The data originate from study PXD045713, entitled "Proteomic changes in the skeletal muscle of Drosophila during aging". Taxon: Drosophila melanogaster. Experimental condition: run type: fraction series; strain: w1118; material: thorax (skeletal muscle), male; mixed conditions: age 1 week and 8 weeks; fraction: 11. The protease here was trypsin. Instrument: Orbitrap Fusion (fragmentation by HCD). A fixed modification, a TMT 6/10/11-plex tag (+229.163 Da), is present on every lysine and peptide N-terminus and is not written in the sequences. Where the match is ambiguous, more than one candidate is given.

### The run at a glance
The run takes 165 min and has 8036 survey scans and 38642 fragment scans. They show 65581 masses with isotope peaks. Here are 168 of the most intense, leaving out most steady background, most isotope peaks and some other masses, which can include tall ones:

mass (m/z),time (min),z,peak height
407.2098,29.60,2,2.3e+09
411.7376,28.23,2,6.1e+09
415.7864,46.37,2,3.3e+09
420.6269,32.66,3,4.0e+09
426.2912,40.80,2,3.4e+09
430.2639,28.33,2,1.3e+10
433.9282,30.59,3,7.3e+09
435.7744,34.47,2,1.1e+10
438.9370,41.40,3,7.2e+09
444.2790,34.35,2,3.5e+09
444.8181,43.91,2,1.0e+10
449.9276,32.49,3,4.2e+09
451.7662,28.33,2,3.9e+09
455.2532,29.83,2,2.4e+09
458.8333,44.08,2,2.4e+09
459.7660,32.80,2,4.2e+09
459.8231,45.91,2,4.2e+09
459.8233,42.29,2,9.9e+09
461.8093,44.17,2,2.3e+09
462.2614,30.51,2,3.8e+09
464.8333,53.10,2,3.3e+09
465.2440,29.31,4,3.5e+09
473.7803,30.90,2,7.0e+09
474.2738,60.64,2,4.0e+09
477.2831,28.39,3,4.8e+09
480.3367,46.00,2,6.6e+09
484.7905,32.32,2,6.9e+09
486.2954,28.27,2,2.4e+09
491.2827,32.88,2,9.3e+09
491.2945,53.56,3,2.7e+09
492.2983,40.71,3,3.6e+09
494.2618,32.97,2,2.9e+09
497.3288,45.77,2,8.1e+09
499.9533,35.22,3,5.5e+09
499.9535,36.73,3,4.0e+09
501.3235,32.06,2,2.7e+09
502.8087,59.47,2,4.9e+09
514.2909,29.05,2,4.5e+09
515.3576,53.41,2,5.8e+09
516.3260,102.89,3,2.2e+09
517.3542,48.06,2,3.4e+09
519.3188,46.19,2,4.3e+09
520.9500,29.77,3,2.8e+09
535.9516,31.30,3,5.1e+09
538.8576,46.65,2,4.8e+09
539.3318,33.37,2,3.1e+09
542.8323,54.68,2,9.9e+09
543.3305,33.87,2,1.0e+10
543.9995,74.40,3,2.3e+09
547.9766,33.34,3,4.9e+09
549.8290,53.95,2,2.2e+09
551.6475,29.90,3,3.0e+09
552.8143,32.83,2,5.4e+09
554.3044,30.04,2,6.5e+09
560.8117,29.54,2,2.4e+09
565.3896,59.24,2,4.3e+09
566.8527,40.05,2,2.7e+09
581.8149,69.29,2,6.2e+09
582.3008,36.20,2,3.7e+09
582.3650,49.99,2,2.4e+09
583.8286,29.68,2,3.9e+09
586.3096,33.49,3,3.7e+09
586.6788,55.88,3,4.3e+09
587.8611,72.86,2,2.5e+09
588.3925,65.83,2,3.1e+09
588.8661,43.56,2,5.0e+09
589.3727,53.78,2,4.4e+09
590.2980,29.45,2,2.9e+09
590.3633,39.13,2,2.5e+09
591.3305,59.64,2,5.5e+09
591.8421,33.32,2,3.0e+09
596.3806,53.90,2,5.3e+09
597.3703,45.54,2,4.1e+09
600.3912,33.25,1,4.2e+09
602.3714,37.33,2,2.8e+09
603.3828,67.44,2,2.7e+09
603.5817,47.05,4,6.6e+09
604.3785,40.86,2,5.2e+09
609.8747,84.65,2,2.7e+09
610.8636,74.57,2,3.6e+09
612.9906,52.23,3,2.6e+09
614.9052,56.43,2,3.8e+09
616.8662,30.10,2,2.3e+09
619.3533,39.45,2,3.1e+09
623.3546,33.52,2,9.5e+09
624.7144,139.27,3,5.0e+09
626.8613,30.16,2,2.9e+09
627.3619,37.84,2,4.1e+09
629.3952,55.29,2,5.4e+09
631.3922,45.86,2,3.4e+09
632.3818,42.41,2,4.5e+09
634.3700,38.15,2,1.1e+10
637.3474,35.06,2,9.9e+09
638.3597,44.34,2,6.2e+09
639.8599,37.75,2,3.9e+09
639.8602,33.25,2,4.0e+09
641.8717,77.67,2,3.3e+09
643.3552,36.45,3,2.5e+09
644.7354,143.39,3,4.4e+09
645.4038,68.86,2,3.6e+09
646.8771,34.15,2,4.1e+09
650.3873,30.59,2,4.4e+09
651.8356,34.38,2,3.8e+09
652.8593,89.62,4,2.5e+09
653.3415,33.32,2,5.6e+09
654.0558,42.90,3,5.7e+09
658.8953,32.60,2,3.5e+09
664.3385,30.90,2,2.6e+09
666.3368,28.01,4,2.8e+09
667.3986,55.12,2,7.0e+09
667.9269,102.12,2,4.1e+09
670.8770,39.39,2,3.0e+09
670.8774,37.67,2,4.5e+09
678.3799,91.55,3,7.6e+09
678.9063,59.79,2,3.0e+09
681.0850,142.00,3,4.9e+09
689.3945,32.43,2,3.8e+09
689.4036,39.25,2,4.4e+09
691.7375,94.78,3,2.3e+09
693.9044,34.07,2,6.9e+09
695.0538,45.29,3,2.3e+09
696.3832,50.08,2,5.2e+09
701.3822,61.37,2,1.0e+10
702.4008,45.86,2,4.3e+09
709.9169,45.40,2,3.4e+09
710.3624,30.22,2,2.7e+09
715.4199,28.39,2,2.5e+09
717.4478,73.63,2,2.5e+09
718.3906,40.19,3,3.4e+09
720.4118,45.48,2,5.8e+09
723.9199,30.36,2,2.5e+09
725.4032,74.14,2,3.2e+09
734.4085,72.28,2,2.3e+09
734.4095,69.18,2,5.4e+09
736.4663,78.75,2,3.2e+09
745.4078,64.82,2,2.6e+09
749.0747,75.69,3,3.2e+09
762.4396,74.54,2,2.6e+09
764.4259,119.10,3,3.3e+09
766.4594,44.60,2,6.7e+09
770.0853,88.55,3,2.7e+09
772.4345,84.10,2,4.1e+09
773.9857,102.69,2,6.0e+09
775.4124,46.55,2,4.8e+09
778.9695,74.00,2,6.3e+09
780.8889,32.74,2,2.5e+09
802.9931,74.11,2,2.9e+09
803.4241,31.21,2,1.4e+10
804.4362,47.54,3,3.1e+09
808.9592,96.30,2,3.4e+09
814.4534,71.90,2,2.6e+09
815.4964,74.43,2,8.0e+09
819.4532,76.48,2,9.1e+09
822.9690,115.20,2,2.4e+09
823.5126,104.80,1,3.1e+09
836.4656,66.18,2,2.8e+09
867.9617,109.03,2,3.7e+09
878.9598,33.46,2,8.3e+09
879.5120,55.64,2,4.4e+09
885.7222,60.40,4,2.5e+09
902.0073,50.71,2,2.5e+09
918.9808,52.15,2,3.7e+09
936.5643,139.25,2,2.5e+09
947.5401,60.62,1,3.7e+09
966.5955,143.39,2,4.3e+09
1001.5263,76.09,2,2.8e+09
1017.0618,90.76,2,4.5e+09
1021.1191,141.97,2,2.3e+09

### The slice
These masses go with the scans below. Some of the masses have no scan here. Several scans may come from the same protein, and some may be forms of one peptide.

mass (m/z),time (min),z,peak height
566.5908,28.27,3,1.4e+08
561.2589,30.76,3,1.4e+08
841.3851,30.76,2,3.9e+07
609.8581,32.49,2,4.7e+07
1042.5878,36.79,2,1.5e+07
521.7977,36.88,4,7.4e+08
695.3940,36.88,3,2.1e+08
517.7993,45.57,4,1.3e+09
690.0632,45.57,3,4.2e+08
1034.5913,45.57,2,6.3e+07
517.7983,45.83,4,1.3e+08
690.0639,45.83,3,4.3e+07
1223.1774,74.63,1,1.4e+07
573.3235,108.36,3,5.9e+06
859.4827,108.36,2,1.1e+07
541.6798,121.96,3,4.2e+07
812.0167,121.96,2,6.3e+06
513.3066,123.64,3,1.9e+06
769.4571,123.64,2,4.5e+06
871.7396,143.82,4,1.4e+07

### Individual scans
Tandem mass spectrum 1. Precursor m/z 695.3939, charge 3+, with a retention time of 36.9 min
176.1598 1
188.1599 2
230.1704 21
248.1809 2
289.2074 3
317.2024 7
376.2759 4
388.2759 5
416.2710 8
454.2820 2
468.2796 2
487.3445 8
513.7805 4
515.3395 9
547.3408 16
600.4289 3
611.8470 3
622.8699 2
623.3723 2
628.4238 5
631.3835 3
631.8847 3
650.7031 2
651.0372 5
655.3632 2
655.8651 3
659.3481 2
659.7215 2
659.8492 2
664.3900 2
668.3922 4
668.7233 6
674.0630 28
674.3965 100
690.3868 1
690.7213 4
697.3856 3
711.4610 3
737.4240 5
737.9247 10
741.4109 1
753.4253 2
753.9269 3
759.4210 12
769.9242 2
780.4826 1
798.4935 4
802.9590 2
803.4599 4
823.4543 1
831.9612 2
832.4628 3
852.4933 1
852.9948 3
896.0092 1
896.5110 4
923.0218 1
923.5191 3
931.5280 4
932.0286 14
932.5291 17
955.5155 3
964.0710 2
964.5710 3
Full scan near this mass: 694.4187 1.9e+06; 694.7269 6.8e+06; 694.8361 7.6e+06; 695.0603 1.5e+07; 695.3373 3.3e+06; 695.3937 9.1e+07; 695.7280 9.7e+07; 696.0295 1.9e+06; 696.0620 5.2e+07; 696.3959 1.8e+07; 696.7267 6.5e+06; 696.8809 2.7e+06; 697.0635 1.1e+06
Fragment ions: y1 +K = 376.2759; y3 +GN = 547.3408; y5 +PD = 759.4210; y9^2 = 611.8470; y10^2 +S = 655.3632; b1 +S = 317.2024; b2 +V = 416.2710; b3 +V = 515.3395; b4 +L = 628.4238; y5-H2O = 741.4109; y7-NH3 = 955.5155; b5-CH4SO = 711.4610; b6-CH4SO = 798.4935; a1 = 289.2074; a2 = 388.2759; a3 = 487.3445; a4 = 600.4289; parent-CH4SO^3 = 674.0630; whole tag = 230.1704; y10^2 M+1 = 655.8651
Rank 1: SVVLM[+15.9949]SHLGRPDGNK (very high, 99%)

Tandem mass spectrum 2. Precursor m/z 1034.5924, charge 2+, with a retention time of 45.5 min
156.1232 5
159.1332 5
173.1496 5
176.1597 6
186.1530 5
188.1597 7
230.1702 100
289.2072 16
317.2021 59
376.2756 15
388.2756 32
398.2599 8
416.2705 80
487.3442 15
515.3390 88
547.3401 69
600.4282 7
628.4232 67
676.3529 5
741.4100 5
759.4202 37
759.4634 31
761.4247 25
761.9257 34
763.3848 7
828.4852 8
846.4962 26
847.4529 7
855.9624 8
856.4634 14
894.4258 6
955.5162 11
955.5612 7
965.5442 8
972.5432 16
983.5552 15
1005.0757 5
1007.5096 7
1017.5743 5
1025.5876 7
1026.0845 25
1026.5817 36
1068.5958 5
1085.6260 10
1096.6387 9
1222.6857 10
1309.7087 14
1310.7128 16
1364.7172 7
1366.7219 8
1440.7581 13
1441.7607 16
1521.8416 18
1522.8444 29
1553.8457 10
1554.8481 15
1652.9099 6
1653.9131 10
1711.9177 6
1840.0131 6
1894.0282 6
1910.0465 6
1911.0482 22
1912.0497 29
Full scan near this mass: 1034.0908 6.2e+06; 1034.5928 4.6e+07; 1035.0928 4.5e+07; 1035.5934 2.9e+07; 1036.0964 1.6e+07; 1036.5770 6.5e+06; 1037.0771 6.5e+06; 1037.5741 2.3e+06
Compared with scan 1, this peptide measures about 15.99 Da lighter. Shared peaks include scan 1's b1, b2, b3, b4, y1, y3 and y5.
Fragment ions: y1 +K = 376.2756; y3 +GN = 547.3401; y5 +PD = 759.4202; y7 +GR = 972.5432; y8 +L = 1085.6260; y9 +H = 1222.6857; y10 +S = 1309.7087; y11 +M = 1440.7581; y12 +L = 1553.8457; y13 +V = 1652.9099; b1 +S = 317.2021; b2 +V = 416.2705; b3 +V = 515.3390; b4 +L = 628.4232; b5 +M = 759.4634; b6 +S = 846.4962; b7 +H = 983.5552; b8 +L = 1096.6387; b12 = 1521.8416; b12^2 = 761.4247; y5-H2O = 741.4100; y7-NH3 = 955.5162; y8-NH3 = 1068.5958; b2-H2O = 398.2599; b6-H2O = 828.4852; b7-H2O = 965.5442; a1 = 289.2072; a2 = 388.2756; a3 = 487.3442; a4 = 600.4282; a7 = 955.5612; parent-H2O^2 = 1025.5876; parent-NH3^2 = 1026.0845; whole tag = 230.1702; b12^2 M+1 = 761.9257; parent-NH3^2 M+1 = 1026.5817; y10 M+1 = 1310.7128; y11 M+1 = 1441.7607; b12 M+1 = 1522.8444; y12 M+1 = 1554.8481; y13 M+1 = 1653.9131
Rank 1: SVVLMSHLGRPDGNK (very high, 99%)

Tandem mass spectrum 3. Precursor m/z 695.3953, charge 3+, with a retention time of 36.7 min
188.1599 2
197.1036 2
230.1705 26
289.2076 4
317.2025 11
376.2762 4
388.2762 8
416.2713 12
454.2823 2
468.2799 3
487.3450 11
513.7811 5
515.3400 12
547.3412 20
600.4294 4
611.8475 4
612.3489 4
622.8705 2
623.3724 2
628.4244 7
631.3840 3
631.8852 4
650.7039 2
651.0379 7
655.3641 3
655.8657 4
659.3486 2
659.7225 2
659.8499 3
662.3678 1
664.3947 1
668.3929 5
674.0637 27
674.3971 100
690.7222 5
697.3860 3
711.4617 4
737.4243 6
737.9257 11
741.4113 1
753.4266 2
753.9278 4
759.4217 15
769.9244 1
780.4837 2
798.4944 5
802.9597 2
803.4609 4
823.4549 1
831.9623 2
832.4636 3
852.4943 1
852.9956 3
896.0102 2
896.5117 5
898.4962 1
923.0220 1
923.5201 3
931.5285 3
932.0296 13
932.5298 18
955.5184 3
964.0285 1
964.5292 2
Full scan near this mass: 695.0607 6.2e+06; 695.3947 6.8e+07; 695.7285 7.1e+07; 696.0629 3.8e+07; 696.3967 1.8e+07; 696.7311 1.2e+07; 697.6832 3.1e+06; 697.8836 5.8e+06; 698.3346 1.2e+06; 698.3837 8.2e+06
Same precursor as scan 1 and at about the same time. The peaks in common include scan 1's b2, b3, b4, y1, y3, y5, y9^2 and y10^2.
Fragment ions: y1 +K = 376.2762; y3 +GN = 547.3412; y4 +D = 662.3678; y5 +P = 759.4217; y9^2 = 611.8475; y10^2 +S = 655.3641; b1 +S = 317.2025; b2 +V = 416.2713; b3 +V = 515.3400; b4 +L = 628.4244; y5-H2O = 741.4113; y6-NH3 = 898.4962; y7-NH3 = 955.5184; b5-CH4SO = 711.4617; b6-CH4SO = 798.4944; a1 = 289.2076; a2 = 388.2762; a3 = 487.3450; a4 = 600.4294; parent-CH4SO^3 = 674.0637; whole tag = 230.1705; y9^2 M+1 = 612.3489; y10^2 M+1 = 655.8657
Rank 1: SVVLM[+15.9949]SHLGRPDGNK (very high, 99%)

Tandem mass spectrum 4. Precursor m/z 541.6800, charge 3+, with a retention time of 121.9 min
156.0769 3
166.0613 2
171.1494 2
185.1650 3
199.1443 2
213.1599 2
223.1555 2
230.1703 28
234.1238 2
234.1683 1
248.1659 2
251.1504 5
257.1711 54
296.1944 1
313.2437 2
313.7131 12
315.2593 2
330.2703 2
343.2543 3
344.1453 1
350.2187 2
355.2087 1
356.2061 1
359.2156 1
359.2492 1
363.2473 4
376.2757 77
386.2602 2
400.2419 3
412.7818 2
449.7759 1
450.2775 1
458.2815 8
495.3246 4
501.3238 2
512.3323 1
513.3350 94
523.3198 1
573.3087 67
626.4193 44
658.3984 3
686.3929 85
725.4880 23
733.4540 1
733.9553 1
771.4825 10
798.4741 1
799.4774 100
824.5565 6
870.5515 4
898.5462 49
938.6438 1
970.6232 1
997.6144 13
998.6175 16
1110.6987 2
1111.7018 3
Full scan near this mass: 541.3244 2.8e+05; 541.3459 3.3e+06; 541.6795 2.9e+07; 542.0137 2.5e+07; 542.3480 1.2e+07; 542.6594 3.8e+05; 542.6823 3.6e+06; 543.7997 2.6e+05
Fragment ions: y1 +K = 376.2757; y2 +H = 513.3350; y2^2 = 257.1711; y3 +L = 626.4193; y3^2 = 313.7131; y4 +V = 725.4880; y4^2 = 363.2473; y5 +V = 824.5565; y5^2 = 412.7818; b1 +L = 343.2543; b2 +D = 458.2815; b3 +D = 573.3087; b4 +L = 686.3929; b5 +L = 799.4774; b6 +V = 898.5462; b7 +V = 997.6144; b8 +L = 1110.6987; y1-NH3 = 359.2492; y2-H2O = 495.3246; a1 = 315.2593; a4 = 658.3984; a5 = 771.4825; a6 = 870.5515; int(VV-CO) = 171.1494; int(LV-CO) = 185.1650; int(VV) = 199.1443; int(LV) = 213.1599; int(LH-CO) = 223.1555; int(LH) = 251.1504; int(DDL) = 344.1453; int(VLH) = 350.2187; whole tag = 230.1703
Rank 1: LDDLLVVLHK (very high, 99%)

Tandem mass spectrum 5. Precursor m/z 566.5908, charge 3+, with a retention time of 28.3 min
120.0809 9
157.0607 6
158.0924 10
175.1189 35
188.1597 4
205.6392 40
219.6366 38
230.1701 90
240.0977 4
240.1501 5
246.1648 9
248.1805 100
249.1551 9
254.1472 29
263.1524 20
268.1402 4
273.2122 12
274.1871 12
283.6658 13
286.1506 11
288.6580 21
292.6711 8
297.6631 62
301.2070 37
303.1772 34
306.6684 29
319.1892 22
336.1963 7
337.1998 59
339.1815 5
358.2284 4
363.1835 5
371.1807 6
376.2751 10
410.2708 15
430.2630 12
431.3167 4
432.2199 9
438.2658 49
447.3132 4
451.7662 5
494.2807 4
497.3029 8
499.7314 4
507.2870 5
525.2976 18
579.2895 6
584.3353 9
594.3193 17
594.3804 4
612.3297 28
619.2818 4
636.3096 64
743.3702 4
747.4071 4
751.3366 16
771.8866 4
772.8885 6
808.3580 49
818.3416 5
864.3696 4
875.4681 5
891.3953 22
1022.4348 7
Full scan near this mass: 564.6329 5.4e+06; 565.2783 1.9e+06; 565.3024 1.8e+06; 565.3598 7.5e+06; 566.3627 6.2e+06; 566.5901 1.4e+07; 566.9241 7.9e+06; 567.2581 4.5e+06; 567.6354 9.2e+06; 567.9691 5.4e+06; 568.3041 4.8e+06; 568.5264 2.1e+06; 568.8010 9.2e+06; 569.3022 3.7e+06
Fragment ions: y1 +R = 175.1189; y2 +Q = 303.1772; y3 +E = 432.2199; y4 +F = 579.2895; y5 +G = 636.3096; y6 +D = 751.3366; y7 +G = 808.3580; b1 +A = 301.2070; b2 +H = 438.2658; b2^2 = 219.6366; b3 +S = 525.2976; b3^2 = 263.1524; b4 +S = 612.3297; b4^2 = 306.6684; b5 +M = 743.3702; y1-NH3 = 158.0924; y2-NH3 = 286.1506; y5-NH3 = 619.2818; y8-CH4SO = 891.3953; y9-CH4SO = 1022.4348; b3-H2O = 507.2870; b3-H2O^2 = 254.1472; b4-H2O = 594.3193; b4-H2O^2 = 297.6631; b5-H2O^2 = 363.1835; a1 = 273.2122; a2 = 410.2708; a3 = 497.3029; a4 = 584.3353; immonium F = 120.0809; whole tag = 230.1701
Rank 1: AHSSMM[+15.9949]GDGFEQR (high, 95%) / AHSSM[+15.9949]MGDGFEQR (very low, 5%)
The fragments leave the site open.

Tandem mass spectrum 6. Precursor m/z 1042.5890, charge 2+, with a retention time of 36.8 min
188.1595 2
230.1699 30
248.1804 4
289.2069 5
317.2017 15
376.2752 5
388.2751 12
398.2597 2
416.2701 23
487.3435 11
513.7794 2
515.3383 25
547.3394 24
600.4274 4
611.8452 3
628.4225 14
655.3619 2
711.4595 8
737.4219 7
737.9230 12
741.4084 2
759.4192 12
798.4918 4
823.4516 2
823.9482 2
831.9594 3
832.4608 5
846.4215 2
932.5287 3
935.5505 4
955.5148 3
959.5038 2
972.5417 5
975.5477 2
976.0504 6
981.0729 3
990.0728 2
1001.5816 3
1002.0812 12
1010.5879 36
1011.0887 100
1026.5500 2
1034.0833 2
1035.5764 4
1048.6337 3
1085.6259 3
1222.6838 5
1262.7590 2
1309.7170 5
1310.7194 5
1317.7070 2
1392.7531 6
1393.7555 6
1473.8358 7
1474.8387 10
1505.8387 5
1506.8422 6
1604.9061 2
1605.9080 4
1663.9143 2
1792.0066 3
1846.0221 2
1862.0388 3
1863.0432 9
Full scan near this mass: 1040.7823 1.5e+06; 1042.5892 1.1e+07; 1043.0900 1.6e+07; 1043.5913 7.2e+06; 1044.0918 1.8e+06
Same neutral mass as scan 3, at another charge and at about the same time. Recurring here: scan 3's b2, b3, b4, y1, y3, y5, y9^2 and y10^2.
Fragment ions: y1 +K = 376.2752; y3 +GN = 547.3394; y5 +PD = 759.4192; y7 +GR = 972.5417; y8 +L = 1085.6259; y9 +H = 1222.6838; y9^2 = 611.8452; y10 +S = 1309.7170; y10^2 = 655.3619; b1 +S = 317.2017; b2 +V = 416.2701; b3 +V = 515.3383; b4 +L = 628.4225; y5-H2O = 741.4084; y7-NH3 = 955.5148; y11-CH4SO = 1392.7531; y12-CH4SO = 1505.8387; y13-CH4SO = 1604.9061; b2-H2O = 398.2597; b5-CH4SO = 711.4595; b6-CH4SO = 798.4918; b7-CH4SO = 935.5505; b8-CH4SO = 1048.6337; b12-CH4SO = 1473.8358; a1 = 289.2069; a2 = 388.2751; a3 = 487.3435; a4 = 600.4274; parent-CH4SO^2 = 1010.5879; whole tag = 230.1699; y10 M+1 = 1310.7194; y11-CH4SO M+1 = 1393.7555; b12-CH4SO M+1 = 1474.8387; y12-CH4SO M+1 = 1506.8422
Rank 1: SVVLM[+15.9949]SHLGRPDGNK (very high, 99%)

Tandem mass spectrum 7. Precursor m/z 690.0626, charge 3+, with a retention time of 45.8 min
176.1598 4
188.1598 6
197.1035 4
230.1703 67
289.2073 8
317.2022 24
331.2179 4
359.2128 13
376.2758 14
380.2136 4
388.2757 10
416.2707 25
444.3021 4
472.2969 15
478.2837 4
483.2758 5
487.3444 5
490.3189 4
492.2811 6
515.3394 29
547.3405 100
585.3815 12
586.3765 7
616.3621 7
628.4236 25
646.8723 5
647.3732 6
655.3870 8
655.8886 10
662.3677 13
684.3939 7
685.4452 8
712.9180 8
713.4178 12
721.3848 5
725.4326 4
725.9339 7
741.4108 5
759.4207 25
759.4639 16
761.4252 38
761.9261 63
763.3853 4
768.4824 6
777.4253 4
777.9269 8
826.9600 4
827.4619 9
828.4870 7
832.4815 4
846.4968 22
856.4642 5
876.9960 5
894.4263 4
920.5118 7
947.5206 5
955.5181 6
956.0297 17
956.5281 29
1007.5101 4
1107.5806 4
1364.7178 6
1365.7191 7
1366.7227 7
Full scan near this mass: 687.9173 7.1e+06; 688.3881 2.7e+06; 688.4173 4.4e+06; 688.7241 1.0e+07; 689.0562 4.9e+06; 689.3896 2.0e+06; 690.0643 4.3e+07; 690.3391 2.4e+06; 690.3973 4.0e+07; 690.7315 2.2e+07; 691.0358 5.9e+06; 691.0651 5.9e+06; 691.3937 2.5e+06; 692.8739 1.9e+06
Same neutral mass as scan 2, in a different charge state and at about the same time. Shared peaks include that scan's b3, b4, b5, b6, b12^2, y1, y3 and y5.
Fragment ions: y1 +K = 376.2758; y2 +N = 490.3189; y3 +G = 547.3405; y4 +D = 662.3677; y5 +P = 759.4207; y5^2 = 380.2136; y12^2 = 777.4253; y13^2 +V = 826.9600; b1 +S = 317.2022; b2 +V = 416.2707; b3 +V = 515.3394; b4 +L = 628.4236; b5 +M = 759.4639; b6 +S = 846.4968; b7^2 +H = 492.2811; b10^2 +LGR = 655.3870; b12^2 +PD = 761.4252; y5-H2O = 741.4108; y7-NH3 = 955.5181; b6-H2O = 828.4870; b7-H2O^2 = 483.2758; b10-NH3^2 = 646.8723; a1 = 289.2073; a2 = 388.2757; a3 = 487.3444; parent-NH3^3 = 684.3939; whole tag = 230.1703; b10-NH3^2 M+1 = 647.3732; b10^2 M+1 = 655.8886; b12^2 M+1 = 761.9261
Rank 1: SVVLMSHLGRPDGNK (very high, 99%)

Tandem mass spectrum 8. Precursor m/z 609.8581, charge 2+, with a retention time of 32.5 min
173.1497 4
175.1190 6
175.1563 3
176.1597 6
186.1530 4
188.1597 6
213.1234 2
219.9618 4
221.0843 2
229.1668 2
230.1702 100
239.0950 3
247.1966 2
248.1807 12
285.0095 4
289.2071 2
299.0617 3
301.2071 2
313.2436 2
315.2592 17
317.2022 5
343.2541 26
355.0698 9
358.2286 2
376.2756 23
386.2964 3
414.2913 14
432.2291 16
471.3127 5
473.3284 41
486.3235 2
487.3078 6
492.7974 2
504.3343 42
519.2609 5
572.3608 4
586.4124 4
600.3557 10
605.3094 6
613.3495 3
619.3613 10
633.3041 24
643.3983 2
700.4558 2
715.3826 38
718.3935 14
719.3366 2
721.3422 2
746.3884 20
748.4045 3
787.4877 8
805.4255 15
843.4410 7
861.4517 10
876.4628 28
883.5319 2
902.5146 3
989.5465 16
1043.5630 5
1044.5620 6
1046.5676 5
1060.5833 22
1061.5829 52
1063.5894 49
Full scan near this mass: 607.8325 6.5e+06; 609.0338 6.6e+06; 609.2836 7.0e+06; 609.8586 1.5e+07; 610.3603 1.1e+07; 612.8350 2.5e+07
Fragment ions: y1 +K = 376.2756; y2 +Q = 504.3343; y3 +D = 619.3613; y4 +E = 748.4045; y5 +G = 805.4255; y6 +A = 876.4628; b1 +L = 343.2541; b2 +A = 414.2913; b3 +G = 471.3127; b4 +E = 600.3557; b5 +D = 715.3826; b6 +Q = 843.4410; y2-H2O = 486.3235; y2-NH3 = 487.3078; a1 = 315.2592; a2 = 386.2964; a4 = 572.3608; whole tag = 230.1702
Rank 1: LAGEDQK (high, 90%)

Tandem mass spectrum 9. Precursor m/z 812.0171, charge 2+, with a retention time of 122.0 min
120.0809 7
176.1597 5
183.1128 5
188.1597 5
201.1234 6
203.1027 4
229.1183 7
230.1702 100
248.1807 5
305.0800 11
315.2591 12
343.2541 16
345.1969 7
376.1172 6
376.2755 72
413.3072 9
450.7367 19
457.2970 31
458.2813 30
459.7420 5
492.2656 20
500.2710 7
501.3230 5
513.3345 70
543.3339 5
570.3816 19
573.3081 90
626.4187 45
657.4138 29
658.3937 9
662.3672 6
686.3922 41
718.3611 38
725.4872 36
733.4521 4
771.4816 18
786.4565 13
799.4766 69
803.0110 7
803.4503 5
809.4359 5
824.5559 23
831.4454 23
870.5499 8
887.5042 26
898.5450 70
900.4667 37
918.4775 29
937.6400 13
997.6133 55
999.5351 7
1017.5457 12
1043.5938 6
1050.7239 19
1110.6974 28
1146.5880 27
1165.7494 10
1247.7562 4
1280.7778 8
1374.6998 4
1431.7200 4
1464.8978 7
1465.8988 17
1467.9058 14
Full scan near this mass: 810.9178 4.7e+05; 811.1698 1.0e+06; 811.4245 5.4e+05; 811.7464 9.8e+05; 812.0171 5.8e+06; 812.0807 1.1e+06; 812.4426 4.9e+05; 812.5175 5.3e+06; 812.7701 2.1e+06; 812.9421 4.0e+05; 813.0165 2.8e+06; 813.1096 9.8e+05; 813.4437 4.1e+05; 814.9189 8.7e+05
The same neutral mass as scan 4, in a different charge state and at about the same time. Shared peaks include that scan's b6, b7, b8, y1, y2, y3, y4 and y5.
Fragment ions: y1 +K = 376.2755; y2 +H = 513.3345; y3 +L = 626.4187; y4 +V = 725.4872; y5 +V = 824.5559; y6 +L = 937.6400; y7 +L = 1050.7239; y8 +D = 1165.7494; y9 +D = 1280.7778; b1 +L = 343.2541; b2 +D = 458.2813; b3 +D = 573.3081; b4 +L = 686.3922; b5 +L = 799.4766; b6 +V = 898.5450; b7 +V = 997.6133; b8 +L = 1110.6974; b9 +H = 1247.7562; a1 = 315.2591; a4 = 658.3937; a5 = 771.4816; a6 = 870.5499; parent-H2O^2 = 803.0110; int(DL-CO) = 201.1234; int(DL) = 229.1183; whole tag = 230.1702
Rank 1: LDDLLVVLHK (very high, 99%)

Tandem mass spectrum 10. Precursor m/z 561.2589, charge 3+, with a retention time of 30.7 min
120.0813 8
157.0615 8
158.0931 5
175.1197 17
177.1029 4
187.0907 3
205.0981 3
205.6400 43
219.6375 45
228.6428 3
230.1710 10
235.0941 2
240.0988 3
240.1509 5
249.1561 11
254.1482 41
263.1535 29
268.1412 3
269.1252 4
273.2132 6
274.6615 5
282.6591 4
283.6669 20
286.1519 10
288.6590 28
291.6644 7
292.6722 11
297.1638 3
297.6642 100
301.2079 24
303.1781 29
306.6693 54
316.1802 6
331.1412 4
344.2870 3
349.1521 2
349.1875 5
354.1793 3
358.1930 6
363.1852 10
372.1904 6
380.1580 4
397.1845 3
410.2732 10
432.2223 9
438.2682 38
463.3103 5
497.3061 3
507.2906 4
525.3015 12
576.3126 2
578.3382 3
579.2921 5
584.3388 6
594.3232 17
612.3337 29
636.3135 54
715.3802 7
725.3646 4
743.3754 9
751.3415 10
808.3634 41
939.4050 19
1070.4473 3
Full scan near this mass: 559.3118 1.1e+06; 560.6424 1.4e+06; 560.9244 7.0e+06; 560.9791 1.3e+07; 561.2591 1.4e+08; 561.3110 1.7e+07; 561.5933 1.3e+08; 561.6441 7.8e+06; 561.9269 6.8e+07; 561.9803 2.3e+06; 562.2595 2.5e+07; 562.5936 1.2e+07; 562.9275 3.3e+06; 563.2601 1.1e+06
Against scan 5, the neutral mass is about 16.00 Da lighter. The peaks in common include scan 5's b5, y1, y2, y3, y4, y5, y6 and y7.
Fragment ions: y1 +R = 175.1197; y2 +Q = 303.1781; y3 +E = 432.2223; y4 +F = 579.2921; y5 +G = 636.3135; y6 +D = 751.3415; y7 +G = 808.3634; y8 +M = 939.4050; y9 +M = 1070.4473; b1 +A = 301.2079; b2 +H = 438.2682; b2^2 = 219.6375; b3 +S = 525.3015; b3^2 = 263.1535; b4 +S = 612.3337; b4^2 = 306.6693; b5 +M = 743.3754; b5^2 = 372.1904; y1-NH3 = 158.0931; y2-NH3 = 286.1519; b3-H2O = 507.2906; b3-H2O^2 = 254.1482; b4-H2O = 594.3232; b4-H2O^2 = 297.6642; b5-H2O = 725.3646; b5-H2O^2 = 363.1852; a1 = 273.2132; a2 = 410.2732; a3 = 497.3061; a4 = 584.3388; a5 = 715.3802; int(GF-CO) = 177.1029; int(GF) = 205.0981; immonium F = 120.0813; whole tag = 230.1710
Rank 1: AHSSMMGDGFEQR (very high, 99%)

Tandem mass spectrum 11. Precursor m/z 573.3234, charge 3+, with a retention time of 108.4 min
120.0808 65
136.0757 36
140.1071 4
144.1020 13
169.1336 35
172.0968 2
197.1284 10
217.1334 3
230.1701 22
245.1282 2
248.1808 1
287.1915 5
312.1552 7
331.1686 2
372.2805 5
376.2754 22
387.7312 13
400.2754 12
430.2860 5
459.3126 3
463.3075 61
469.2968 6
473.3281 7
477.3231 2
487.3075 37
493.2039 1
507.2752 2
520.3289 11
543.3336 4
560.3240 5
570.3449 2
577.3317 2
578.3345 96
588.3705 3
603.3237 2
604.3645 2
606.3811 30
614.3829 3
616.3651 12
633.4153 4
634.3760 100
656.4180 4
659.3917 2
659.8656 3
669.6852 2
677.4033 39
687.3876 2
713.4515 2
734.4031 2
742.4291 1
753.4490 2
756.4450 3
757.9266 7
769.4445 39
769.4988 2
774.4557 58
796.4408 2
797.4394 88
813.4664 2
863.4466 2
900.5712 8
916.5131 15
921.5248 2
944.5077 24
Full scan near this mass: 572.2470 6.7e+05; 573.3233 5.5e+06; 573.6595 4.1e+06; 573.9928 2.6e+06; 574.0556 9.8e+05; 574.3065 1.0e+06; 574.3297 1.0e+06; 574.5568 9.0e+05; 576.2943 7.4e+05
Fragment ions: y1 +K = 376.2754; y2 +S = 463.3075; y3 +D = 578.3345; y4 +V = 677.4033; y5 +P = 774.4557; y5^2 = 387.7312; y6 +F = 921.5248; b1 +G = 287.1915; b2 +L = 400.2754; b3 +S = 487.3075; b4 +F = 634.3760; b5 +Y = 797.4394; b6 +F = 944.5077; y3-H2O = 560.3240; y4-H2O = 659.3917; y5-H2O = 756.4450; b3-H2O = 469.2968; b4-H2O = 616.3651; a2 = 372.2805; a3 = 459.3126; a4 = 606.3811; a5 = 769.4445; a6 = 916.5131; int(PV-CO) = 169.1336; int(PV) = 197.1284; int(FP-CO) = 217.1334; int(FP) = 245.1282; int(PVD) = 312.1552; immonium F = 120.0808; immonium Y = 136.0757; whole tag = 230.1701
Rank 1: GLSFYFPVDSK (very high, 99%)

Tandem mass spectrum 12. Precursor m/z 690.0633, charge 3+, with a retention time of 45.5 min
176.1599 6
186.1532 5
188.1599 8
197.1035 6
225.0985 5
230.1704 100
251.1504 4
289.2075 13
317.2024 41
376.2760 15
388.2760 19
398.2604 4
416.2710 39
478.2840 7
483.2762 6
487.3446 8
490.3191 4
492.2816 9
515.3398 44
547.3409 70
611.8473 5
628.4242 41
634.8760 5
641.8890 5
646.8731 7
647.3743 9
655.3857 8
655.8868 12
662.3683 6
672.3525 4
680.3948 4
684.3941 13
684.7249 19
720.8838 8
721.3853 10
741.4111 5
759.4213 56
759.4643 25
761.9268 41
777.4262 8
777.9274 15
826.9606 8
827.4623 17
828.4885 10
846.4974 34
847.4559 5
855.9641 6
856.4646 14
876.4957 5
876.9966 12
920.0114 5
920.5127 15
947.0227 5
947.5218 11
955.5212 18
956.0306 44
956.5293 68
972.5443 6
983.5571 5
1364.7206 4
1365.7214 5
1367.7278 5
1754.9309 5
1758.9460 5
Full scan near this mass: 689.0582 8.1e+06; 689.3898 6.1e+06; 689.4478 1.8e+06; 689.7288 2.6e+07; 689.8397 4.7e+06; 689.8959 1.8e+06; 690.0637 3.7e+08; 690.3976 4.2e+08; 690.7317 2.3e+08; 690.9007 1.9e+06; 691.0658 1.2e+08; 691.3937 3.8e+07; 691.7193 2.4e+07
The same precursor as scan 7 and at about the same time. Recurring here: scan 7's b10^2, y1, y2, y3, y4, y5, y12^2 and y13^2.
Fragment ions: y1 +K = 376.2760; y2 +N = 490.3191; y3 +G = 547.3409; y4 +D = 662.3683; y5 +P = 759.4213; y7 +GR = 972.5443; y9^2 +HL = 611.8473; y11^2 +MS = 720.8838; y12^2 +L = 777.4262; y13^2 +V = 826.9606; y14^2 +V = 876.4957; b1 +S = 317.2024; b2 +V = 416.2710; b3 +V = 515.3398; b4 +L = 628.4242; b5 +M = 759.4643; b6 +S = 846.4974; b7 +H = 983.5571; b7^2 = 492.2816; b10^2 +LGR = 655.3857; y5-H2O = 741.4111; y7-NH3 = 955.5212; b2-H2O = 398.2604; b6-H2O = 828.4885; b7-H2O^2 = 483.2762; b10-NH3^2 = 646.8731; a1 = 289.2075; a2 = 388.2760; a3 = 487.3446; parent-NH3^3 = 684.3941; int(SH-CO) = 197.1035; int(SH) = 225.0985; int(HL) = 251.1504; whole tag = 230.1704; b10-NH3^2 M+1 = 647.3743; b10^2 M+1 = 655.8868; parent-NH3^3 M+1 = 684.7249; y11^2 M+1 = 721.3853; y12^2 M+1 = 777.9274
Rank 1: SVVLMSHLGRPDGNK (very high, 99%)

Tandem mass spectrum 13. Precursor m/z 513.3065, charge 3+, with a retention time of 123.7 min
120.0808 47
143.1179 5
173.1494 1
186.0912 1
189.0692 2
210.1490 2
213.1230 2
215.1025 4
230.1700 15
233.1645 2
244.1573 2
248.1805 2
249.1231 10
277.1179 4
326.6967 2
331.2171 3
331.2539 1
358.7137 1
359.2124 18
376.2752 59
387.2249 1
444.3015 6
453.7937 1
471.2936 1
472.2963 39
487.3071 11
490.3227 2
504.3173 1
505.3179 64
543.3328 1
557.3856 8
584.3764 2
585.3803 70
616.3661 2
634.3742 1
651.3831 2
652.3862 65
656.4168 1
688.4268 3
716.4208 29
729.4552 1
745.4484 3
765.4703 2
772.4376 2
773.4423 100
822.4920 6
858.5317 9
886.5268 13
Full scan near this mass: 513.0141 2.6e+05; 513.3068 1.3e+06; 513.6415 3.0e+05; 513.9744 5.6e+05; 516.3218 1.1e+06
Fragment ions: y1 +K = 376.2752; y2 +E = 505.3179; y3 +F = 652.3862; y3^2 = 326.6967; y4 +I = 765.4703; y5 +G = 822.4920; b1 +E = 359.2124; b2 +L = 472.2963; b3 +L = 585.3803; b4 +M = 716.4208; b5 +G = 773.4423; b6 +I = 886.5268; y2-H2O = 487.3071; y2-H2O^2 = 244.1573; y3-H2O = 634.3742; a1 = 331.2171; a2 = 444.3015; a3 = 557.3856; a4 = 688.4268; a5 = 745.4484; a6 = 858.5317; int(MG) = 189.0692; int(FE-CO) = 249.1231; int(FE) = 277.1179; immonium F = 120.0808; whole tag = 230.1700
Rank 1: ELLMGIFEK (very high, 99%)

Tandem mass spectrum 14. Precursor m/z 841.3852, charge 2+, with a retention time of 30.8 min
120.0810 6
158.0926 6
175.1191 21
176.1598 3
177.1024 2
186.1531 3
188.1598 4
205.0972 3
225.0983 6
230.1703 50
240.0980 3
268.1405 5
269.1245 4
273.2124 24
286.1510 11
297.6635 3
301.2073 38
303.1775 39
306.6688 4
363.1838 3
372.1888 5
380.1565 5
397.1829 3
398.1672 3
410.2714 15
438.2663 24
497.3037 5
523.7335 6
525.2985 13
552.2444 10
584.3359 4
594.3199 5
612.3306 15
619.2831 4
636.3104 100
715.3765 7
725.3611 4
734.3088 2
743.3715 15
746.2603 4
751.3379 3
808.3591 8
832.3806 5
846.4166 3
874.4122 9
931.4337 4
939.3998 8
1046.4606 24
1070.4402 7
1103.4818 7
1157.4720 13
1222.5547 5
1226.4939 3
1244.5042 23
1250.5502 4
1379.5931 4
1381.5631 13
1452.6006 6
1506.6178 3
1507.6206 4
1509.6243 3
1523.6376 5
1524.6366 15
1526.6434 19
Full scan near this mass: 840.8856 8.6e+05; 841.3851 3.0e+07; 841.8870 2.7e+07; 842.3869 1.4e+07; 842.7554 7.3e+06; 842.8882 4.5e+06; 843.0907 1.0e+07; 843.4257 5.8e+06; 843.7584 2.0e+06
The same neutral mass as scan 10, at another charge and at about the same time. Shared peaks include that scan's b5, y1, y2, y5, y6, y7, y8 and y9.
Fragment ions: y1 +R = 175.1191; y2 +Q = 303.1775; y5 +GFE = 636.3104; y6 +D = 751.3379; y7 +G = 808.3591; y8 +M = 939.3998; y9 +M = 1070.4402; y10 +S = 1157.4720; y11 +S = 1244.5042; y12 +H = 1381.5631; b1 +A = 301.2073; b2 +H = 438.2663; b3 +S = 525.2985; b4 +S = 612.3306; b5 +M = 743.3715; b6 +M = 874.4122; b7 +G = 931.4337; b8 +D = 1046.4606; b8^2 = 523.7335; b9 +G = 1103.4818; b9^2 = 552.2444; b10 +F = 1250.5502; b11 +E = 1379.5931; y1-NH3 = 158.0926; y2-NH3 = 286.1510; y5-NH3 = 619.2831; y6-NH3 = 734.3088; y11-H2O = 1226.4939; b4-H2O = 594.3199; b5-H2O = 725.3611; a1 = 273.2124; a2 = 410.2714; a3 = 497.3037; a4 = 584.3359; a5 = 715.3765; a6 = 846.4166; a10 = 1222.5547; parent-H2O^2 = 832.3806; int(GF-CO) = 177.1024; int(GF) = 205.0972; int(HS) = 225.0983; immonium F = 120.0810; whole tag = 230.1703
Rank 1: AHSSMMGDGFEQR (very high, 99%)

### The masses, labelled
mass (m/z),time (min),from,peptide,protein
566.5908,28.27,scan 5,AHSSMM[+15.9949]GDGFEQR (site uncertain),Pgk
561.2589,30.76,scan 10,AHSSMMGDGFEQR,Pgk
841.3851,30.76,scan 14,AHSSMMGDGFEQR,Pgk
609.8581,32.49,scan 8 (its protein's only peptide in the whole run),LAGEDQK,nes (rests on one peptide)
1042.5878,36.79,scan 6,SVVLM[+15.9949]SHLGRPDGNK,Pgk
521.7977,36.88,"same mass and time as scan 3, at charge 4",SVVLM[+15.9949]SHLGRPDGNK,Pgk
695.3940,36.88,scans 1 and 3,SVVLM[+15.9949]SHLGRPDGNK,Pgk
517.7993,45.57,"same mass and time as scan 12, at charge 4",SVVLMSHLGRPDGNK,Pgk
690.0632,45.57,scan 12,SVVLMSHLGRPDGNK,Pgk
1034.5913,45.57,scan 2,SVVLMSHLGRPDGNK,Pgk
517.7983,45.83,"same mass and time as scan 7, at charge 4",SVVLMSHLGRPDGNK,Pgk
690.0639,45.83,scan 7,SVVLMSHLGRPDGNK,Pgk
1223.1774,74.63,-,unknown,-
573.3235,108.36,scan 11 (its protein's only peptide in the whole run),GLSFYFPVDSK,CG7083 (rests on one peptide)
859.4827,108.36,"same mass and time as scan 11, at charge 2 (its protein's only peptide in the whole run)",GLSFYFPVDSK,CG7083 (rests on one peptide)
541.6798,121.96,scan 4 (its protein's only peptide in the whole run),LDDLLVVLHK,rdgC (rests on one peptide)
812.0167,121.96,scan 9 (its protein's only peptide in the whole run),LDDLLVVLHK,rdgC (rests on one peptide)
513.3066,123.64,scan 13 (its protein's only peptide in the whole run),ELLMGIFEK,me31B (rests on one peptide)
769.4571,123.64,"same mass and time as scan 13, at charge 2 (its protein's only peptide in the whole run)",ELLMGIFEK,me31B (rests on one peptide)
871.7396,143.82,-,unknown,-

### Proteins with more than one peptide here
- Scans 1, 2, 3, 5, 6, 7, 10, 12 and 14: 2 peptides of Phosphoglycerate kinase (Pgk, Q01604). These scans cover residues 56-70 and 170-182 of its 415 residues.